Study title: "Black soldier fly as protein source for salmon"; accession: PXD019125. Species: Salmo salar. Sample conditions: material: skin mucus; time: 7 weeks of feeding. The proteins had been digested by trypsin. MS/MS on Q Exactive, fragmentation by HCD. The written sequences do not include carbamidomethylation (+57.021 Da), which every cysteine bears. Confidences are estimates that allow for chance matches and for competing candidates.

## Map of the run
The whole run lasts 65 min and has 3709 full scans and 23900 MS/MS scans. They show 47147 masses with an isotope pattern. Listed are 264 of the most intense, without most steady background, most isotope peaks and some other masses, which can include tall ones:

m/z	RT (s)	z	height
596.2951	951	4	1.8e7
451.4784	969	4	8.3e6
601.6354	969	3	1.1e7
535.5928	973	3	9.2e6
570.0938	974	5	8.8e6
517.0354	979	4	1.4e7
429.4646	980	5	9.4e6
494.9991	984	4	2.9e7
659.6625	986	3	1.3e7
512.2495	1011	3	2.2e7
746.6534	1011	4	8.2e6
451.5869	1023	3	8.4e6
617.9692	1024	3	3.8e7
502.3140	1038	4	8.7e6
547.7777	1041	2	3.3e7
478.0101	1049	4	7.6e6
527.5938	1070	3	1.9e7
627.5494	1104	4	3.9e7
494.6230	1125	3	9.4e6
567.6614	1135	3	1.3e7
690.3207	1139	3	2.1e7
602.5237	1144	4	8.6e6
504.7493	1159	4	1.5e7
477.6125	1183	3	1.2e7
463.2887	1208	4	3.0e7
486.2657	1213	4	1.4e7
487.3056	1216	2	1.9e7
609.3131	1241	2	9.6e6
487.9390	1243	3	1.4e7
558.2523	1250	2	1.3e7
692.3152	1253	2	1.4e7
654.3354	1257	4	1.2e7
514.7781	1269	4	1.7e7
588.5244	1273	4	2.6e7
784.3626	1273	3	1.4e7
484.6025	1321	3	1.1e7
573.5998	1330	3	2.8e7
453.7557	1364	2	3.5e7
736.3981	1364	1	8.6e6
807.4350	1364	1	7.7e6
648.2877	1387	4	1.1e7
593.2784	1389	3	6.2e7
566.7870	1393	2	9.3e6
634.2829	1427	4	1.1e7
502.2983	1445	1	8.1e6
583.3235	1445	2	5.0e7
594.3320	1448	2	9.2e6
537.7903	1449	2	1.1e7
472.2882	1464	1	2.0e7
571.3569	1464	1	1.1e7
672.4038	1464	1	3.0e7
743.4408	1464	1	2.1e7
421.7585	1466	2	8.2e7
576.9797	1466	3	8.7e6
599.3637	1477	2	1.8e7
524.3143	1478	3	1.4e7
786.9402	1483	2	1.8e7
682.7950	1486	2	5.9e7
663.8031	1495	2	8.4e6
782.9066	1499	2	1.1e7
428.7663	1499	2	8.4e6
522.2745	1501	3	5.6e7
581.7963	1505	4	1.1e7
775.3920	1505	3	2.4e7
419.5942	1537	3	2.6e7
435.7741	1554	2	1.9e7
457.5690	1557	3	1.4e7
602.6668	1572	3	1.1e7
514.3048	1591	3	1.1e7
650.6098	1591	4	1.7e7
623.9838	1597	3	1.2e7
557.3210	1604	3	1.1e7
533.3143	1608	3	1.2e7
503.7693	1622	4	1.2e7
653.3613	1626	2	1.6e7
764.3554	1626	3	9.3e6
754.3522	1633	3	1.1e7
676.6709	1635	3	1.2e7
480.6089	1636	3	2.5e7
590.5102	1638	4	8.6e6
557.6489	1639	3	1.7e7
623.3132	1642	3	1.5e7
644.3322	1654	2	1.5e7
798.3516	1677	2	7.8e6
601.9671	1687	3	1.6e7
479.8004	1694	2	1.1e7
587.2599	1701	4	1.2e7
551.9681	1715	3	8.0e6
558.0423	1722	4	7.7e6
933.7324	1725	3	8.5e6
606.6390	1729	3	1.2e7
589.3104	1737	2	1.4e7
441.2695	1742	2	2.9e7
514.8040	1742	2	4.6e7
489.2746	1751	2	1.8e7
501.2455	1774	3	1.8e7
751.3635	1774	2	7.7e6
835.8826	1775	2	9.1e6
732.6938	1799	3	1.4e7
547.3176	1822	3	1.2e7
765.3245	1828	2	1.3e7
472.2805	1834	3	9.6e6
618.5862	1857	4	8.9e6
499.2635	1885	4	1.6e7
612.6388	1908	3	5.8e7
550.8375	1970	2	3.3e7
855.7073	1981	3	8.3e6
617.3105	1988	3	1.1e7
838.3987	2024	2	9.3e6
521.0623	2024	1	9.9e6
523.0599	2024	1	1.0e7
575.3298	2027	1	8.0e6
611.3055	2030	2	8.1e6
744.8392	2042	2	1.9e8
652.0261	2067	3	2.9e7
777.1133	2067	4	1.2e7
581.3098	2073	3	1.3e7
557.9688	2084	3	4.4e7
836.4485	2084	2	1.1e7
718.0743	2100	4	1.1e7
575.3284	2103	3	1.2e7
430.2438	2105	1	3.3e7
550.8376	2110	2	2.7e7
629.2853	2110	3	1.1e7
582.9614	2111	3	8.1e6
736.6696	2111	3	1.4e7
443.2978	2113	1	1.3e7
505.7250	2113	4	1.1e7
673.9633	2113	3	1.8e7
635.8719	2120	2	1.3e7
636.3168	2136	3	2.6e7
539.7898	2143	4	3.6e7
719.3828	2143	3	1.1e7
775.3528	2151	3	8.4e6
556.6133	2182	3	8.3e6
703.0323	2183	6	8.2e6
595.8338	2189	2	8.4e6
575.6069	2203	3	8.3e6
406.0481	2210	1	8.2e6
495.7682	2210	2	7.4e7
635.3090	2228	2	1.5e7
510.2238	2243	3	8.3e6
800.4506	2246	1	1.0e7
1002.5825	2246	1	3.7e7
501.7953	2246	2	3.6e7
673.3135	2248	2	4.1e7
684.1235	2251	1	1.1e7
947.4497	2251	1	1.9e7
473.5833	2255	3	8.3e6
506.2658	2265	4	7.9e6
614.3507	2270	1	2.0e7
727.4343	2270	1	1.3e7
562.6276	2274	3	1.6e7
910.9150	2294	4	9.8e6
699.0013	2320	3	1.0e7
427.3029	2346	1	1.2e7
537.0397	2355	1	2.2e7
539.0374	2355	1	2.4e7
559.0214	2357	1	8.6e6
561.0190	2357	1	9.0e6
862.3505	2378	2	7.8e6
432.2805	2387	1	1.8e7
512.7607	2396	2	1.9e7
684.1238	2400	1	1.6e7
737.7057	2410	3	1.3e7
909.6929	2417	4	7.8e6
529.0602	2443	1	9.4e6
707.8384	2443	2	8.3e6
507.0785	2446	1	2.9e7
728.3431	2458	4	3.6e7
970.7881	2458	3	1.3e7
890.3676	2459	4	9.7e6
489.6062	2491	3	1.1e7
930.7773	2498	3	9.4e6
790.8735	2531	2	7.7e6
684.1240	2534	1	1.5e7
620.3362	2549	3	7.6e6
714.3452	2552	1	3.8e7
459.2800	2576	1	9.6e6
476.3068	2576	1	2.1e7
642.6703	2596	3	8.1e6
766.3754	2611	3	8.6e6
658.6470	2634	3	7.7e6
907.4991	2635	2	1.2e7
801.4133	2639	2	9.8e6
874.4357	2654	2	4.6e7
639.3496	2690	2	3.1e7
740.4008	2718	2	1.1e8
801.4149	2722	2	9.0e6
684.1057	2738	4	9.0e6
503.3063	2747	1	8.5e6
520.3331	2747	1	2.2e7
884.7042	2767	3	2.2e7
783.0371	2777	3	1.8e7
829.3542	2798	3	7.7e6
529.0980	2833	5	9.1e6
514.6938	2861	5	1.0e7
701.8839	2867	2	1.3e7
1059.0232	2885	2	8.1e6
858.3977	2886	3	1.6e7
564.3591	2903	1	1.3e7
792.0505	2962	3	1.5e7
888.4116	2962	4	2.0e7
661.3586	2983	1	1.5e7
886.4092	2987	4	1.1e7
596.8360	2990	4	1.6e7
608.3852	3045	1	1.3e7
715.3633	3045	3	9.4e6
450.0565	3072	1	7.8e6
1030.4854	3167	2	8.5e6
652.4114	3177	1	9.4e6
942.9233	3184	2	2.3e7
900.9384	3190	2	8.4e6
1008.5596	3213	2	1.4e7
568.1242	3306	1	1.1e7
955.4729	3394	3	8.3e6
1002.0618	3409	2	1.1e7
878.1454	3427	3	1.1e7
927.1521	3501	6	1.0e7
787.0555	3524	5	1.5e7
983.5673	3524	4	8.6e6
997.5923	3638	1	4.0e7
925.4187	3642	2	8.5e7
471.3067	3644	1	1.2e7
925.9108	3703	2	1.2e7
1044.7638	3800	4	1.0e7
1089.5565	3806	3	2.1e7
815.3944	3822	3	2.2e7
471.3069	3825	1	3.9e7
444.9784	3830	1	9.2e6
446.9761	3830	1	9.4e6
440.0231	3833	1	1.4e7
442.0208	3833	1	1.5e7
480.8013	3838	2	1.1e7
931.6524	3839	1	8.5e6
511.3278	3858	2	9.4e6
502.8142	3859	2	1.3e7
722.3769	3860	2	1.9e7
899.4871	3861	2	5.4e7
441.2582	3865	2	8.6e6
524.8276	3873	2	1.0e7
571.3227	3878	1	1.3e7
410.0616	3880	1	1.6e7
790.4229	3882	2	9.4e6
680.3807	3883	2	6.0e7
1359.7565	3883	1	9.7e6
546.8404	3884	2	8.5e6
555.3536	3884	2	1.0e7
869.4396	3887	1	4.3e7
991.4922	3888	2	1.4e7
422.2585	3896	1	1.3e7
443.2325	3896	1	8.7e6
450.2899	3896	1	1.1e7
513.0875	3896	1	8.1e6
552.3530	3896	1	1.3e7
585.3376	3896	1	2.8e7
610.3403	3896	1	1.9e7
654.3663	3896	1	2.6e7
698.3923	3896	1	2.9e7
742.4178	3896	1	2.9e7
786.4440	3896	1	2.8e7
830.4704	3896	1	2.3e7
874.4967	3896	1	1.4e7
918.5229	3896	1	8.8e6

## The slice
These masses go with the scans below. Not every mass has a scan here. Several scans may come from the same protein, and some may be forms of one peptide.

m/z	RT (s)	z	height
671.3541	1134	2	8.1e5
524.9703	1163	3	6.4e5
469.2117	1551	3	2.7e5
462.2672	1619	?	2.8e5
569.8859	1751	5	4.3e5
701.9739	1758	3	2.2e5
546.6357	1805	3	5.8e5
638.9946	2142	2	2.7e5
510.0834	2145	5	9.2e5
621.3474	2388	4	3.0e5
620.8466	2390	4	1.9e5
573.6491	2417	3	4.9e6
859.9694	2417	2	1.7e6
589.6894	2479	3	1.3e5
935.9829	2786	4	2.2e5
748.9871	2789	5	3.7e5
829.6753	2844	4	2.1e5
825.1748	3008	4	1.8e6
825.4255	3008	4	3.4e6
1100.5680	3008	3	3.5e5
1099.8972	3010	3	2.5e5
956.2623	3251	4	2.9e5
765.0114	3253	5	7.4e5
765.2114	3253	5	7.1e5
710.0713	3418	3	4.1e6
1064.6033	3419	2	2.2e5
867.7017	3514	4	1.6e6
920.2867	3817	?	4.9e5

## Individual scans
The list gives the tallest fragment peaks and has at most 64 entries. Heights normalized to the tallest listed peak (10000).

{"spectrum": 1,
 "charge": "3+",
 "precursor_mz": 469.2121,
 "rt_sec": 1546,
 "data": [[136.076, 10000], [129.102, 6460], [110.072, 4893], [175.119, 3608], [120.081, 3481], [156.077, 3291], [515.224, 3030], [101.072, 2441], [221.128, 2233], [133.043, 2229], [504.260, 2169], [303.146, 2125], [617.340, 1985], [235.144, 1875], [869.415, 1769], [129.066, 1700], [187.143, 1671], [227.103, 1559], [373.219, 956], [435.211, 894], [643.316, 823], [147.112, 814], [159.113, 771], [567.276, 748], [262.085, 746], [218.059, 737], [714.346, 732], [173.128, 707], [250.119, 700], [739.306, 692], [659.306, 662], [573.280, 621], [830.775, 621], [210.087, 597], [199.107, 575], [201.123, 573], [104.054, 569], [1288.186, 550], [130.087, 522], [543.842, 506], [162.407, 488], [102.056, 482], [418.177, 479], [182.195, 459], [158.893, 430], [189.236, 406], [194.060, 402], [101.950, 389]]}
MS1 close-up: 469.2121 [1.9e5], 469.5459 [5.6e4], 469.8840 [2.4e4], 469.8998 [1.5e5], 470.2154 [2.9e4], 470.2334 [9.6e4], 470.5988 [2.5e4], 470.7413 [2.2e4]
Peptide matches:
1. AGCTFPEKPDFH: near certain, 99%
Protein: Adenosine kinase (LOC100196663, B5DGF0)
Assignments: 156.077 y1; 303.146 y2; 418.177 y3; 515.224 y4; 643.316 y5; 869.415 y7; 435.211 y7^2; 129.066 b2; 101.072 a2; 567.276 internal PEKPD; 714.346 internal PEKPDF; 102.056 imm E; 110.072 imm H; 120.081 imm F; 133.043 imm C(cam)

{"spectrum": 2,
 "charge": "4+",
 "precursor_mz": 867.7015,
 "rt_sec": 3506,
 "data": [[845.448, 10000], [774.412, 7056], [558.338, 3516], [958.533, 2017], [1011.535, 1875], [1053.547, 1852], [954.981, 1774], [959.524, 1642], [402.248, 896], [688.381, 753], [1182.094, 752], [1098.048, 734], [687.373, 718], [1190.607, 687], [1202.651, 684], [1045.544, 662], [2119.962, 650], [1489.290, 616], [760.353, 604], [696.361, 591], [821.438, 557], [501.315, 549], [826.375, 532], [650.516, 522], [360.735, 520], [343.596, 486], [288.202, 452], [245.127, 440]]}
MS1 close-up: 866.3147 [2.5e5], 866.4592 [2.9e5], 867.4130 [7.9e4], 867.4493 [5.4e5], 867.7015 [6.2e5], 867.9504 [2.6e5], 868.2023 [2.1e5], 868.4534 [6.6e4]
Peptide matches:
1. QSDSDKVTVIGAGVTLHEALTAADQLASEGVNIR at M+2: very likely, 90%
Protein: Transketolase (TKT, B5X4R7)
Assignments: 288.202 y2; 402.248 y3; 501.315 y4; 558.338 y5; 687.373 y6; 774.412 y7; 845.448 y8; 958.533 y9; 760.353 b7; 954.981 b19^2; 1011.535 b20^2; 1190.607 b24^2; 1053.547 b21-NH3^2; 1182.094 b24-NH3^2; 688.381 y6 isotope

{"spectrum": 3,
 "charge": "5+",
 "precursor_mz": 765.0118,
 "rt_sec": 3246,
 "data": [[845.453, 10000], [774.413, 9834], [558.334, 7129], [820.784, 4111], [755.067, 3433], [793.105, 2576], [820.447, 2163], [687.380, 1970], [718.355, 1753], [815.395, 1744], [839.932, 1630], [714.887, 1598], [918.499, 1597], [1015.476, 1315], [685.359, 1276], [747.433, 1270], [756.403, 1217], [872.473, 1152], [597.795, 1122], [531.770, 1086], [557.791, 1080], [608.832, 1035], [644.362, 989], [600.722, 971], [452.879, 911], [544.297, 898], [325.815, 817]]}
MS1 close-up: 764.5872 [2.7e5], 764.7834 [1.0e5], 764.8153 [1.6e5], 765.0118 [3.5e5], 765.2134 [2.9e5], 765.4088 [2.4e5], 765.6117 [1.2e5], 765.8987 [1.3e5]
Peptide matches:
1. VVRQSDSDKVTVIGAGVTLHEALTAADQLASEGVNIR at M+1: toss-up, 60%
Protein: Transketolase (TKT, B5X4R7), if the peptide is right
Assignments: 558.334 y5; 687.380 y6; 774.413 y7; 845.453 y8; 685.359 b6; 557.791 b10^2; 755.067 b22^3; 756.403 y7-H2O

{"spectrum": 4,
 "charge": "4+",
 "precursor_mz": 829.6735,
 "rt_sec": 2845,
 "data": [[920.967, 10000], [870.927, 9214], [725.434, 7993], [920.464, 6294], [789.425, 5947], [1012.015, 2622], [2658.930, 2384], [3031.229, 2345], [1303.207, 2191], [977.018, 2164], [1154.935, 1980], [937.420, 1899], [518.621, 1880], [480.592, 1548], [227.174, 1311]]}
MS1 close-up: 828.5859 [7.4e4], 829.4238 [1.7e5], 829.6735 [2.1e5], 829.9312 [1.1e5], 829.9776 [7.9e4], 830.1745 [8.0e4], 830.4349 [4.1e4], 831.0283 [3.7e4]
Peptide matches:
1. IITVEDHYREGGLGEAVLSAVGEEPGIM[Oxidation]VTR at M+2: toss-up, 55%
Protein: Transketolase (TKT, B5X4R7), if the peptide is right
Assignments: 789.425 y7; 227.174 b2; 870.927 b16^2; 920.464 b17^2; 920.967 b17^2 isotope

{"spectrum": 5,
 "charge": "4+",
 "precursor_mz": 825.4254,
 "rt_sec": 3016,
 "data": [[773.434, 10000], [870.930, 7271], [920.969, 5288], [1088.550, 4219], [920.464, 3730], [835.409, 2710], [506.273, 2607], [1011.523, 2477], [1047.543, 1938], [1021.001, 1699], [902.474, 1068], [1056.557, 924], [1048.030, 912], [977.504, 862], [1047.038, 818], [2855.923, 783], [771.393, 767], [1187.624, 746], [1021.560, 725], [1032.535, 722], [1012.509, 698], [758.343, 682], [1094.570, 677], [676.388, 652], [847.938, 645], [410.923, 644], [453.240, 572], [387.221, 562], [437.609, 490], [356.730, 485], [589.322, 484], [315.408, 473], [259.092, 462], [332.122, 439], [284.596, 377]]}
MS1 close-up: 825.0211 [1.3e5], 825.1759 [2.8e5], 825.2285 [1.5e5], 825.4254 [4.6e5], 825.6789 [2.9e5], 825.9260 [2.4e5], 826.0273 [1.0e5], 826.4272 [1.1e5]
Peptide matches:
1. IITVEDHYREGGLGEAVLSAVGEEPGIMVTR at M+1: very likely, 90%
Protein: Transketolase (TKT, B5X4R7)
Assignments: 506.273 y4; 676.388 y6; 773.434 y7; 387.221 y7^2; 902.474 y8; 1088.550 y10; 1187.624 y11; 835.409 b15^2; 870.930 b16^2; 920.464 b17^2; 1012.509 y21-H2O^2; 1011.523 b19-H2O^2; 1047.038 b20-H2O^2; 1047.543 b20-NH3^2; 259.092 internal EE; 920.969 b17^2 isotope

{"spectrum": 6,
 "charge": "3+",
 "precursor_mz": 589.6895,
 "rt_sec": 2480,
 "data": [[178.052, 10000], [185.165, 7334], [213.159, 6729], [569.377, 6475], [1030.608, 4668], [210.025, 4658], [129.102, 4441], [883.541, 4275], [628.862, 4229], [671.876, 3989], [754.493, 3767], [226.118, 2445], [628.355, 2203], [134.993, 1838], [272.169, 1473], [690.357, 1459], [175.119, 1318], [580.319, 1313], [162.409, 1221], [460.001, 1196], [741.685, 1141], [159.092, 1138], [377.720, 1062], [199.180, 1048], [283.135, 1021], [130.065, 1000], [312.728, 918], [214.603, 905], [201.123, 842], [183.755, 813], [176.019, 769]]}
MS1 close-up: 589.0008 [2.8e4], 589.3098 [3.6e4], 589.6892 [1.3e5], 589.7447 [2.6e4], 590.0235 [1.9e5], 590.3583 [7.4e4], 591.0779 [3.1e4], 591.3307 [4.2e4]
Peptide matches:
1. VLIVSPQFEGKPLLAR: near certain, 99%
Protein: Uncharacterized protein isoform X1 (zgc:112271, A0A1S3N751)
Assignments: 175.119 y1; 569.377 y5; 754.493 y7; 883.541 y8; 1030.608 y9; 628.355 y11^2; 671.876 y12^2; 213.159 b2; 185.165 a2; 226.118 internal PQ

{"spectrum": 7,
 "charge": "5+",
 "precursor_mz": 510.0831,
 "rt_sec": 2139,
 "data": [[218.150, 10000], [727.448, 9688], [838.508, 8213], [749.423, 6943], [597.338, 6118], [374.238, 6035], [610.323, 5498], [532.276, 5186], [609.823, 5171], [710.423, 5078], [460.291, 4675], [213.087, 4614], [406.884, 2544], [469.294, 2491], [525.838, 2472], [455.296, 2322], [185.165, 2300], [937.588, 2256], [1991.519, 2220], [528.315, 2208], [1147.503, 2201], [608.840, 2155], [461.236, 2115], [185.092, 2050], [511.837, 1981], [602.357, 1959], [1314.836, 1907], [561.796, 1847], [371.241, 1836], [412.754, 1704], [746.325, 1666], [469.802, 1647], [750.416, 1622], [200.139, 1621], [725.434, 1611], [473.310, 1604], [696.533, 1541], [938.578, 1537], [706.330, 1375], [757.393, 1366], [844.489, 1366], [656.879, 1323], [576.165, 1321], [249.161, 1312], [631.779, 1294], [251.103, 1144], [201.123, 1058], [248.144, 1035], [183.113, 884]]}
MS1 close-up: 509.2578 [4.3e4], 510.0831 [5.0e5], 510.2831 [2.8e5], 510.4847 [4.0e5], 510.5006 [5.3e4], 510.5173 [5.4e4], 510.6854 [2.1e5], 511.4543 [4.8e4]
Peptide matches:
1. ITRPELKVIYDPDEKFEVGVAK: toss-up, 50%
2. LTRPELKVIYDPDEKFEVGVAK: toss-up, 50%
Mass alone cannot separate the I and L versions.
Protein: Transketolase (TKT, B5X4R7)
Assignments, taking the likeliest candidate: 218.150 y2; 374.238 y4; 473.310 y5; 602.357 y6; 749.423 y7; 609.823 y11^2; 406.884 y11^3; 371.241 b3; 597.338 b5; 710.423 b6; 838.508 b7; 937.588 b8; 469.294 b8^2; 525.838 b9^2; 200.139 y2-H2O; 201.123 y2-NH3; 460.291 b8-H2O^2; 185.092 internal DP-CO; 213.087 internal DP; 610.323 y11^2 isotope

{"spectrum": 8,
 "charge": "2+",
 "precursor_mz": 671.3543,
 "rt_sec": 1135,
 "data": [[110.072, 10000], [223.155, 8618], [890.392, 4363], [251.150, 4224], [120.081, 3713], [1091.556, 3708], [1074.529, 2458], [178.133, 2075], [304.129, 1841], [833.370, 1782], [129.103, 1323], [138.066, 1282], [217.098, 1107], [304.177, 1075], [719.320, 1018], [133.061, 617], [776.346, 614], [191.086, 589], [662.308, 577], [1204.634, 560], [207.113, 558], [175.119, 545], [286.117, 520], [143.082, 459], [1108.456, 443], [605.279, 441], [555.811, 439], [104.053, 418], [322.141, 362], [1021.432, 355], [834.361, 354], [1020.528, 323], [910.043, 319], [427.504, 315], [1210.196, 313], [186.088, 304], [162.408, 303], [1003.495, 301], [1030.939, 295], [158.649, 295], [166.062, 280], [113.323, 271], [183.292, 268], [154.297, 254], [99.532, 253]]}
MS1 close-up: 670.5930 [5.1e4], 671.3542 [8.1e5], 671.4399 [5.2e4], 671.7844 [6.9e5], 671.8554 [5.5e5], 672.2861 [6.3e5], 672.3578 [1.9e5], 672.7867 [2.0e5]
Peptide matches:
1. HIANAVRQTFAN: very likely, 85%
Protein: Transketolase (TKT, B5X4R7)
Assignments: 133.061 y1; 1020.528 y9; 1091.556 y10; 1204.634 y11; 251.150 b2; 186.088 y2-H2O; 1003.495 y9-NH3; 1074.529 y10-NH3; 304.177 b3-H2O; 223.155 a2; 110.072 imm H; 120.081 imm F
Probable second peptide in the scan: FSSMGGGGGGGGGAMR, 2+, precursor 671.78. Ions: 175.119 y1; 322.141 b3; 605.279 y7; 662.308 y8; 776.346 y10; 833.370 y11; 890.392 y12; 1021.432 y13; 1108.456 y14

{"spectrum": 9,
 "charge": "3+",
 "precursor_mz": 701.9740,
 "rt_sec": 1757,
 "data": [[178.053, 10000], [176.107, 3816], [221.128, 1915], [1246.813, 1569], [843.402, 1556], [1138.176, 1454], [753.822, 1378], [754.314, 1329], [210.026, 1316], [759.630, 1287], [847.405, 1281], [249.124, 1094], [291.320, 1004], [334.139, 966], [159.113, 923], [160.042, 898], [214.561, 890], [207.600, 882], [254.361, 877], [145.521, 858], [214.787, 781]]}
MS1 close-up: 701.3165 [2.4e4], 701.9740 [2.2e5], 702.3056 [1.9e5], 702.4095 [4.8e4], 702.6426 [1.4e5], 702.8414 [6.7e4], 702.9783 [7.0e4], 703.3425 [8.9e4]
Peptide matches:
1. FTYSVTEDGCTSHTGAWGK: toss-up, 60%
Protein: Collagen alpha-1(I) chain (LOC106600852, A0A1S3R8F9), if the peptide is right
Assignments: 843.402 y8; 753.822 y14^2; 249.124 b2; 221.128 a2

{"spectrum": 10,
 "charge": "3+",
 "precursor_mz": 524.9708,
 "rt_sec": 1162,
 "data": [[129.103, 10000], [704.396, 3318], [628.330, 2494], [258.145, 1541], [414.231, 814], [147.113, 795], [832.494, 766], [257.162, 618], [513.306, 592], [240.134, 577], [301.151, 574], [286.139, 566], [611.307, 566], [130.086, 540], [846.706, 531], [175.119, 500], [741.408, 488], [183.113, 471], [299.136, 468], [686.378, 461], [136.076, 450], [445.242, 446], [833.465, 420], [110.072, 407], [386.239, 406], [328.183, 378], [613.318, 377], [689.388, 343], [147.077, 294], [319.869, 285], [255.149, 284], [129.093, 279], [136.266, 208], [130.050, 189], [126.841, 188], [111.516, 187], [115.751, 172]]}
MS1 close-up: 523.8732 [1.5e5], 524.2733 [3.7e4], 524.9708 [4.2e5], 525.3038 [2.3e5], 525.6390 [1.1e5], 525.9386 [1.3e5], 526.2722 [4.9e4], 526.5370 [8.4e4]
Peptide matches:
1. KGDIVDIKGTGTIQK: near certain, 99%
Protein: Large ribosomal subunit protein eL21 (rpl21, A0A1S3NHN7)
Assignments: 147.113 y1; 704.396 y7; 832.494 y8; 301.151 b3; 414.231 b4; 513.306 b5; 628.330 b6; 741.408 b7; 129.103 y1-H2O; 130.086 y1-NH3; 257.162 y2-H2O; 258.145 y2-NH3; 686.378 y7-H2O; 611.307 b6-NH3; 386.239 a4; 286.139 internal GDI

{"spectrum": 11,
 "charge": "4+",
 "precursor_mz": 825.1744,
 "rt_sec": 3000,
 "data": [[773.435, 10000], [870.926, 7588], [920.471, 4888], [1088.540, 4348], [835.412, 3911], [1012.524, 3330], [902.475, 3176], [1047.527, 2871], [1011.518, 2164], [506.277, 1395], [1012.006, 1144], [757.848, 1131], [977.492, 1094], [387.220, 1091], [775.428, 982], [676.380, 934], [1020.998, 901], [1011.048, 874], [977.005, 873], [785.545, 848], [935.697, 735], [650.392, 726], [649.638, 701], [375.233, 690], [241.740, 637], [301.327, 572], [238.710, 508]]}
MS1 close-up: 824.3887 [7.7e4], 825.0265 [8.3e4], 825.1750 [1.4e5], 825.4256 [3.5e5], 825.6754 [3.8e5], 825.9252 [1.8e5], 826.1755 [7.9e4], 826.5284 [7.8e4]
Peptide matches:
1. IITVEDHYREGGLGEAVLSAVGEEPGIMVTR: very likely, 90%
Protein: Transketolase (TKT, B5X4R7)
Assignments: 375.233 y3; 506.277 y4; 676.380 y6; 773.435 y7; 387.220 y7^2; 902.475 y8; 1088.540 y10; 835.412 b15^2; 870.926 b16^2; 920.471 b17^2; 977.005 b18^2; 1012.524 y21-H2O^2; 1011.518 b19-H2O^2; 1012.006 b19-NH3^2; 1047.527 b20-NH3^2

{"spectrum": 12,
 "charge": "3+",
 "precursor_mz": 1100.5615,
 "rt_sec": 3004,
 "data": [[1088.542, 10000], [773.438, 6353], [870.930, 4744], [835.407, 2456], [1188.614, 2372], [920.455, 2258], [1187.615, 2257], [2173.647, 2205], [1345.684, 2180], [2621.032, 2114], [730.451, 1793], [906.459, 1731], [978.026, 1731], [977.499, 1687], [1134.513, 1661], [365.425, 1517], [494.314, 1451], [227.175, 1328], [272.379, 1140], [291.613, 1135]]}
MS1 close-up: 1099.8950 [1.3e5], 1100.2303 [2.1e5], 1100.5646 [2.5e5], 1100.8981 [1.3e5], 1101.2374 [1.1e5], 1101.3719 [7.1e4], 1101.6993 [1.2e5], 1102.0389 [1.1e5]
Peptide matches:
1. IITVEDHYREGGLGEAVLSAVGEEPGIMVTR at M+2: very likely, 90%
Protein: Transketolase (TKT, B5X4R7)
Assignments: 773.438 y7; 1088.542 y10; 1187.615 y11; 1345.684 y13; 227.175 b2; 835.407 b15^2; 870.930 b16^2; 920.455 b17^2; 1188.614 y11 isotope

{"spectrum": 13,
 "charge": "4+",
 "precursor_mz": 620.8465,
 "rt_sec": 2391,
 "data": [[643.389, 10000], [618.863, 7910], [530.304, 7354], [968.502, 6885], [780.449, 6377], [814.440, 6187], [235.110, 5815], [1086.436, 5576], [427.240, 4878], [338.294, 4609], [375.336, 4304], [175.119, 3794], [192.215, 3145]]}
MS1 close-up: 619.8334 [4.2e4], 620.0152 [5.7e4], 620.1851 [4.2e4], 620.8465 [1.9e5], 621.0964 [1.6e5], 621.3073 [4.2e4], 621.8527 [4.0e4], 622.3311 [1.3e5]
Peptide matches:
1. SGKPQELLDLYGISAKHIANAVR: very likely, 90%
Protein: Transketolase (TKT, B5X4R7)
Assignments: 175.119 y1; 530.304 y5; 643.389 y6; 780.449 y7; 618.863 y12^2; 814.440 y15^2; 427.240 b8^2; 968.502 b9

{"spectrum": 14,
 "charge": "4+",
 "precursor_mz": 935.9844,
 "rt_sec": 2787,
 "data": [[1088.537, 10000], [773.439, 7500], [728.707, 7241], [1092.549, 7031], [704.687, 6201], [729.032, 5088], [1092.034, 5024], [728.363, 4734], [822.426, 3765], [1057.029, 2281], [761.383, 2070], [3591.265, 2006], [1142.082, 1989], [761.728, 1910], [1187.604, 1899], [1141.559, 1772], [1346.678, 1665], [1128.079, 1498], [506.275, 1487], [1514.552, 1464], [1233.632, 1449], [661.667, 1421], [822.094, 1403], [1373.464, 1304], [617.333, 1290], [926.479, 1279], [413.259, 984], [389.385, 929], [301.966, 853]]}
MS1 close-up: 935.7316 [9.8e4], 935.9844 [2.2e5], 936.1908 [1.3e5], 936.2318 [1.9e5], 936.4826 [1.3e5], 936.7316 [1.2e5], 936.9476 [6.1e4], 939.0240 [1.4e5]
Peptide matches:
1. ATGGRIITVEDHYREGGLGEAVLSAVGEEPGIMVTR at M+1: toss-up, 60%
Protein: Transketolase (TKT, B5X4R7), if the peptide is right
Assignments: 506.275 y4; 773.439 y7; 1088.537 y10; 1187.604 y11; 661.667 b19^3; 704.687 b20^3; 1092.034 b21^2; 728.363 b21^3; 1141.559 b22^2; 761.383 b22^3; 1233.632 b12-NH3; 1346.678 b27-NH3^2

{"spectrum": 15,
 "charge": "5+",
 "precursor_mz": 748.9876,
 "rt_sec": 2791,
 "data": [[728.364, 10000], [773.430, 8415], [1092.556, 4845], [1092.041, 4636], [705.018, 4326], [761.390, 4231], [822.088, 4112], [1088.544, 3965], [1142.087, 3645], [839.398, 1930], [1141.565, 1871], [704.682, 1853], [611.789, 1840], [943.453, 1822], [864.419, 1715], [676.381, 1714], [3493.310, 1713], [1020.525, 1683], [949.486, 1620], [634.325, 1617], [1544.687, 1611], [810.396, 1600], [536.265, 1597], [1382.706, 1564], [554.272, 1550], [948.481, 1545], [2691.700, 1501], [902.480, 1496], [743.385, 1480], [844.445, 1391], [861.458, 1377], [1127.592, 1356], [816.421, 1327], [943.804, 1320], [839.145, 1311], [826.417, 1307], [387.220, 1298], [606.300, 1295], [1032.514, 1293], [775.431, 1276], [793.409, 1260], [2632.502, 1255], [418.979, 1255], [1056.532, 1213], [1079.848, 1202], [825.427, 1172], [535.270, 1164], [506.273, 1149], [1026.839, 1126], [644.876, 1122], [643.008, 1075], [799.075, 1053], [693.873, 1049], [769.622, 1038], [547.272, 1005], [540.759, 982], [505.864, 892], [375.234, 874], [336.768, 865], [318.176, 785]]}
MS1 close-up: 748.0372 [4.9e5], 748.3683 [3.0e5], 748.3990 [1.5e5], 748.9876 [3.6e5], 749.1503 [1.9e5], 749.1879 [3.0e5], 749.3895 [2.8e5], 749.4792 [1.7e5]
Peptide matches:
1. ATGGRIITVEDHYREGGLGEAVLSAVGEEPGIMVTR at M+1: very likely, 90%
Protein: Transketolase (TKT, B5X4R7)
Assignments: 375.234 y3; 506.273 y4; 676.381 y6; 773.430 y7; 387.220 y7^2; 902.480 y8; 1088.544 y10; 1056.532 b20^2; 704.682 b20^3; 1092.041 b21^2; 728.364 b21^3; 1141.565 b22^2; 761.390 b22^3; 799.075 b23^3; 536.265 y10-NH3^2; 705.018 b20^3 isotope

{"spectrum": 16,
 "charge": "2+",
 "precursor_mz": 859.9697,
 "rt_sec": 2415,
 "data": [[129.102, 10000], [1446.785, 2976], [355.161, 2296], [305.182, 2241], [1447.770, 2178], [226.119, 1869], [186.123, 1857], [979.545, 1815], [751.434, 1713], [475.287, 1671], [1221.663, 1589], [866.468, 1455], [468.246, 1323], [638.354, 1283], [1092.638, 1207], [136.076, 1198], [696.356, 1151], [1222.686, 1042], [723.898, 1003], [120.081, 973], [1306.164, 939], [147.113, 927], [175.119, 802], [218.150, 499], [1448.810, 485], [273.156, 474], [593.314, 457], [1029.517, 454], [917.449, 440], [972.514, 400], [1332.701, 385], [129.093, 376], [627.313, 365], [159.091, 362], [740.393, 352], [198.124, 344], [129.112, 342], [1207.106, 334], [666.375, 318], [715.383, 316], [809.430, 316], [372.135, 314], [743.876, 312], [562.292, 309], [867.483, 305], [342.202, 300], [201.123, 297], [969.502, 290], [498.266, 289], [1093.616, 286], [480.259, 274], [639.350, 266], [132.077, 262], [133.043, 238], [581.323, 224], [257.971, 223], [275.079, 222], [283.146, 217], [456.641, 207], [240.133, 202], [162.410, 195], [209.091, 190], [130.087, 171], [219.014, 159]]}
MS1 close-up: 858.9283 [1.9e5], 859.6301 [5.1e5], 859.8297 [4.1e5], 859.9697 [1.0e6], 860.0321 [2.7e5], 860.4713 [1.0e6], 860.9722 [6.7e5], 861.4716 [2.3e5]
Peptide matches:
1. SGKPQELLDLYGISAK: near certain, 99%
Protein: Transketolase (TKT, B5X4R7)
Assignments: 147.113 y1; 218.150 y2; 305.182 y3; 475.287 y5; 638.354 y6; 751.434 y7; 866.468 y8; 979.545 y9; 1092.638 y10; 1221.663 y11; 1446.785 y13; 723.898 y13^2; 273.156 b3; 498.266 b5; 627.313 b6; 740.393 b7; 129.102 y1-H2O; 130.087 y1-NH3; 201.123 y2-NH3; 1332.701 y12-NH3; 715.383 y13-NH3^2; 480.259 b5-H2O; 186.123 internal GK; 198.124 internal PQ-CO; 226.119 internal PQ; 342.202 internal LLD; 355.161 internal PQE; 468.246 internal PQEL; 696.356 internal PQELLD; 136.076 imm Y

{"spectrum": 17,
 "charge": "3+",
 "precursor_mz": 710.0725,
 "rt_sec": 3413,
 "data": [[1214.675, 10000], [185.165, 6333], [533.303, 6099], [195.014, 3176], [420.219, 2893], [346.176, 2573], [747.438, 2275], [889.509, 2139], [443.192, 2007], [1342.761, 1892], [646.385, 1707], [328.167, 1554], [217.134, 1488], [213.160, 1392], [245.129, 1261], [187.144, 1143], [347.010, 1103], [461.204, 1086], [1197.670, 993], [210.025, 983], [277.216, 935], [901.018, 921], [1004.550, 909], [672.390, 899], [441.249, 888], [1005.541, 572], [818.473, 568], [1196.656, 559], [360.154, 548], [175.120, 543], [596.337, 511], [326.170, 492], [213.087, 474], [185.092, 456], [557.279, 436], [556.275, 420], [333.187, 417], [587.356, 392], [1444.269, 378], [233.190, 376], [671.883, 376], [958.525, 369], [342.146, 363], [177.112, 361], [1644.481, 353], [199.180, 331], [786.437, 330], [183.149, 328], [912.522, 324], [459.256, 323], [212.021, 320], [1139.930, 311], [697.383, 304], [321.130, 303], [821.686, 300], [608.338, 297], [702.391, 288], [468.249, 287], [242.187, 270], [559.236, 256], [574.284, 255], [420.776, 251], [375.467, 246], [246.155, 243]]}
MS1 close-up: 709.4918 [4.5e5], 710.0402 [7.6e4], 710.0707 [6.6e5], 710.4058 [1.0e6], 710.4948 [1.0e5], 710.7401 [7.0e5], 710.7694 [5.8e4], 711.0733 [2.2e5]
Peptide matches:
1. VIDPFTIKPLDAATILSSAR: near certain, 99%
Protein: Transketolase (TKT, B5X4R7)
Assignments: 175.120 y1; 246.155 y2; 333.187 y3; 420.219 y4; 533.303 y5; 646.385 y6; 747.438 y7; 818.473 y8; 889.509 y9; 1004.550 y10; 1214.675 y12; 1342.761 y13; 671.883 y13^2; 901.018 y17^2; 958.525 y18^2; 213.160 b2; 786.437 b7; 1196.656 y12-H2O; 185.165 a2; 185.092 internal DP-CO; 213.087 internal DP; 217.134 internal PF-CO; 242.187 internal IK; 245.129 internal PF; 326.170 internal IDP; 328.167 internal PFT-H2O; 346.176 internal PFT; 360.154 internal DPF; 459.256 internal PFTI; 461.204 internal DPFT; 587.356 internal PFTIK

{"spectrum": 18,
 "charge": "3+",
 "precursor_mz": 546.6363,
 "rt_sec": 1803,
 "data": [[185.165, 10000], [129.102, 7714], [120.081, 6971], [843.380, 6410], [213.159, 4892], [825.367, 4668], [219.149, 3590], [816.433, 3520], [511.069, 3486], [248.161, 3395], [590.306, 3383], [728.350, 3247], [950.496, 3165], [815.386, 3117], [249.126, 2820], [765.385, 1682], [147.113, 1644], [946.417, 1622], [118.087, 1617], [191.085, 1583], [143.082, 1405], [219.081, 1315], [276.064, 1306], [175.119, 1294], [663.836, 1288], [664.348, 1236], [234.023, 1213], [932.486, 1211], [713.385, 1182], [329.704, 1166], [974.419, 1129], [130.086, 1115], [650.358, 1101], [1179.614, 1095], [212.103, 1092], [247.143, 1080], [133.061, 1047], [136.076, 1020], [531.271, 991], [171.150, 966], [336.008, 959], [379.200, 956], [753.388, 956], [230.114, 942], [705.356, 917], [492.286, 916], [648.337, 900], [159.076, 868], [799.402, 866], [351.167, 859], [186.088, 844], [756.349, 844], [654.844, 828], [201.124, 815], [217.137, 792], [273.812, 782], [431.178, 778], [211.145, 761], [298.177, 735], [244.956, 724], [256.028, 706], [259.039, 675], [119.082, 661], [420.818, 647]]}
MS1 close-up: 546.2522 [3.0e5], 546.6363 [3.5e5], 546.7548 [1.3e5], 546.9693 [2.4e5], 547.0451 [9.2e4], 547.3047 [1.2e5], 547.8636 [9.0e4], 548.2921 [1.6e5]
Peptide matches:
1. IVVFTQGKDGTIMTK: near certain, 99%
Protein: Adenosine kinase (LOC100196663, B5DGF0)
Assignments: 147.113 y1; 248.161 y2; 379.200 y3; 492.286 y4; 650.358 y6; 765.385 y7; 950.496 y9; 1179.614 y11; 590.306 y11^2; 663.836 y12^2; 713.385 y13^2; 213.159 b2; 129.102 y1-H2O; 130.086 y1-NH3; 932.486 y9-H2O; 531.271 y10-NH3^2; 654.844 y12-H2O^2; 185.165 a2; 120.081 imm F

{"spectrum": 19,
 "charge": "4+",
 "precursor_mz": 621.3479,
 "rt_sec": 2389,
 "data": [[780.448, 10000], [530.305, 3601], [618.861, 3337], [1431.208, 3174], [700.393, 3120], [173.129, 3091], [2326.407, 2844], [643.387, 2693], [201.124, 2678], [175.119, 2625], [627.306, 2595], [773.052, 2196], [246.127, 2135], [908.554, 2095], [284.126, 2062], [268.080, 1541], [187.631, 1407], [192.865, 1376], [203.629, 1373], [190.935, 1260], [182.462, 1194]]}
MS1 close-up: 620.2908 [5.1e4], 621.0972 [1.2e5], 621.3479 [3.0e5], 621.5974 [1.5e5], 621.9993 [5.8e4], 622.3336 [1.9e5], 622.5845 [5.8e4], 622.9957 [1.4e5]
Peptide matches:
1. SGKPQELLDLYGISAKHIANAVR at M+2: very likely, 90%
Protein: Transketolase (TKT, B5X4R7)
Assignments: 175.119 y1; 530.305 y5; 643.387 y6; 780.448 y7; 618.861 y12^2; 700.393 y13^2; 627.306 b6; 173.129 internal IS-CO; 201.124 internal IS

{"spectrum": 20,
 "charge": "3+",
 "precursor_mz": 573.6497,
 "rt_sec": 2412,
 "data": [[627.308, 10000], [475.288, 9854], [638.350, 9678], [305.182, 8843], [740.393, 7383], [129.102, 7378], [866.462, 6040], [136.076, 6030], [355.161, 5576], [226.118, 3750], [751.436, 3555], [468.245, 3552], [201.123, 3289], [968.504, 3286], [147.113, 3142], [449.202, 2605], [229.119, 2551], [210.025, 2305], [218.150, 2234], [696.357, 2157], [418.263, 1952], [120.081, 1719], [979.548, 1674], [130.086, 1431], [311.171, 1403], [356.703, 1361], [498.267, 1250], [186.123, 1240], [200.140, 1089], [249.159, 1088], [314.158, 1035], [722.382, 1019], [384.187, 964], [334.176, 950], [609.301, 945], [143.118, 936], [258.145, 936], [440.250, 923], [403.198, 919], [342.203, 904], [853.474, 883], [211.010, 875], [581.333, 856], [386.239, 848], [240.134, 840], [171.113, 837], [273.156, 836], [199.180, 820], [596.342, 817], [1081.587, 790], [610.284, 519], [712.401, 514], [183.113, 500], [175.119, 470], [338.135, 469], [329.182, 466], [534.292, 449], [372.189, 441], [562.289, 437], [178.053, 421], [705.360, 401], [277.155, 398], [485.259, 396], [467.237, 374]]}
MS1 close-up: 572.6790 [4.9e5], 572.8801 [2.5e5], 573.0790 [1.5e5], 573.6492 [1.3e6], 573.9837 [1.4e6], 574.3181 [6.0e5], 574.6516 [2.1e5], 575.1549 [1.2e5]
Same neutral mass as scan 16, at another charge and at about the same time. Shared peaks include that scan's y1, y2, y3, y5, y6, y7, y8 and y9.
Peptide matches:
1. SGKPQELLDLYGISAK: near certain, 99%
Protein: Transketolase (TKT, B5X4R7)
Assignments: 147.113 y1; 218.150 y2; 305.182 y3; 418.263 y4; 475.288 y5; 638.350 y6; 751.436 y7; 866.462 y8; 979.548 y9; 273.156 b3; 498.267 b5; 627.308 b6; 314.158 b6^2; 740.393 b7; 853.474 b8; 968.504 b9; 1081.587 b10; 129.102 y1-H2O; 130.086 y1-NH3; 200.140 y2-H2O; 201.123 y2-NH3; 609.301 b6-H2O; 610.284 b6-NH3; 722.382 b7-H2O; 712.401 a7; 143.118 internal GI-CO; 171.113 internal GI; 186.123 internal GK; 226.118 internal PQ; 229.119 internal LD; 240.134 internal GIS-H2O; 249.159 internal LY-CO; 258.145 internal GIS; 277.155 internal LY; 329.182 internal GISA; 334.176 internal LYG; 342.203 internal LLD; 355.161 internal PQE; 449.202 internal DLYG; 468.245 internal PQEL; 581.333 internal PQELL; 696.357 internal PQELLD; 136.076 imm Y

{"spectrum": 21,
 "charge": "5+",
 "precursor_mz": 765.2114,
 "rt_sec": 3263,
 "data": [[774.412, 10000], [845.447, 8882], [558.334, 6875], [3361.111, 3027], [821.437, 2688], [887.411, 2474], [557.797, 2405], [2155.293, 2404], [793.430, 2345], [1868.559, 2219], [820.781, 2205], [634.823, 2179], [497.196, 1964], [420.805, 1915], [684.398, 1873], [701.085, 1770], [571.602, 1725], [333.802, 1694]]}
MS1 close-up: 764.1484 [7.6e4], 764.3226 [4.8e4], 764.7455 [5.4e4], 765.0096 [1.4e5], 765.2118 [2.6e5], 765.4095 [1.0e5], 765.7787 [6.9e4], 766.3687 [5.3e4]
Peptide matches:
1. VVRQSDSDKVTVIGAGVTLHEALTAADQLASEGVNIR at M+2: toss-up, 60%
Protein: Transketolase (TKT, B5X4R7), if the peptide is right
Assignments: 558.334 y5; 774.412 y7; 845.447 y8; 887.411 b8; 557.797 b10^2

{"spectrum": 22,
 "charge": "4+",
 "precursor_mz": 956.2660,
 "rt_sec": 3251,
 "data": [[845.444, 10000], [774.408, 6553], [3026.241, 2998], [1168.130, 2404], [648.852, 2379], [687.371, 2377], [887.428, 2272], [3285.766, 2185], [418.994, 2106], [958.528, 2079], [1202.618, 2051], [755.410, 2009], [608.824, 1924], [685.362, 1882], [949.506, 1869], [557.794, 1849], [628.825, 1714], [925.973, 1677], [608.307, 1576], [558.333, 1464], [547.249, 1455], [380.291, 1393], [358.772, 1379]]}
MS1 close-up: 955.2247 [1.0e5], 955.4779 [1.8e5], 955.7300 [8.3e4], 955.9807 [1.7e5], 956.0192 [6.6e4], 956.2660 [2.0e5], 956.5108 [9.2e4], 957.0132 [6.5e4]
Peptide matches:
1. VVRQSDSDKVTVIGAGVTLHEALTAADQLASEGVNIR at M+2: toss-up, 60%
Protein: Transketolase (TKT, B5X4R7), if the peptide is right
Assignments: 558.333 y5; 687.371 y6; 774.408 y7; 845.444 y8; 958.528 y9; 685.362 b6; 557.794 b10^2; 648.852 b12-H2O^2

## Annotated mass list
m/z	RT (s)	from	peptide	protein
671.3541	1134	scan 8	HIANAVRQTFAN	TKT
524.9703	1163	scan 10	KGDIVDIKGTGTIQK	rpl21
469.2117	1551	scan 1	AGCTFPEKPDFH	Adenosine kinase (B5DGF0)
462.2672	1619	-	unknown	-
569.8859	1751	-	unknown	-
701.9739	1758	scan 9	FTYSVTEDGCTSHTGAWGK (uncertain)	Collagen alpha-1(I) chain (A0A1S3R8F9), if the peptide is right
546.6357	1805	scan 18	IVVFTQGKDGTIMTK	Adenosine kinase (B5DGF0)
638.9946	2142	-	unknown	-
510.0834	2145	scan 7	ITRPELKVIYDPDEKFEVGVAK (I or L uncertain)	TKT
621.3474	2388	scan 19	SGKPQELLDLYGISAKHIANAVR at M+2	TKT
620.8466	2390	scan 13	SGKPQELLDLYGISAKHIANAVR	TKT
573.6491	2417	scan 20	SGKPQELLDLYGISAK	TKT
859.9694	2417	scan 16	SGKPQELLDLYGISAK	TKT
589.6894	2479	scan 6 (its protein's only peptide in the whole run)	VLIVSPQFEGKPLLAR	Uncharacterized protein isoform X1 (A0A1S3N751) (rests on one peptide)
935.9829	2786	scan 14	ATGGRIITVEDHYREGGLGEAVLSAVGEEPGIMVTR at M+1 (uncertain)	TKT, if the peptide is right
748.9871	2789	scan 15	ATGGRIITVEDHYREGGLGEAVLSAVGEEPGIMVTR at M+1	TKT
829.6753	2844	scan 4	IITVEDHYREGGLGEAVLSAVGEEPGIM[Oxidation]VTR at M+2 (uncertain)	TKT, if the peptide is right
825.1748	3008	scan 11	IITVEDHYREGGLGEAVLSAVGEEPGIMVTR	TKT
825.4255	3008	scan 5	IITVEDHYREGGLGEAVLSAVGEEPGIMVTR at M+1	TKT
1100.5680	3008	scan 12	IITVEDHYREGGLGEAVLSAVGEEPGIMVTR at M+2	TKT
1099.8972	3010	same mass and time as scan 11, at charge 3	IITVEDHYREGGLGEAVLSAVGEEPGIMVTR	TKT
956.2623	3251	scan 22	VVRQSDSDKVTVIGAGVTLHEALTAADQLASEGVNIR at M+2 (uncertain)	TKT, if the peptide is right
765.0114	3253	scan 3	VVRQSDSDKVTVIGAGVTLHEALTAADQLASEGVNIR at M+1 (uncertain)	TKT, if the peptide is right
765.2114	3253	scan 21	VVRQSDSDKVTVIGAGVTLHEALTAADQLASEGVNIR at M+2 (uncertain)	TKT, if the peptide is right
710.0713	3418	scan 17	VIDPFTIKPLDAATILSSAR	TKT
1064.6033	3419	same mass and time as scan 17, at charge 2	VIDPFTIKPLDAATILSSAR	TKT
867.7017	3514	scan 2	QSDSDKVTVIGAGVTLHEALTAADQLASEGVNIR at M+2	TKT
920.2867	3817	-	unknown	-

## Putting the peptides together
- Scans 1 and 18: 2 peptides of Adenosine kinase (LOC100196663, B5DGF0). These scans cover residues 299-313 and 373-384 of its 384 residues.
- Scans 2, 5, 7, 8, 11, 12, 13, 15, 16, 17, 19 and 20: 8 peptides of Transketolase (TKT, B5X4R7). These scans cover residues 476-497, 501-590 and 599-626 of its 626 residues. Scans 3, 4, 14, 21 and 22 may belong here too.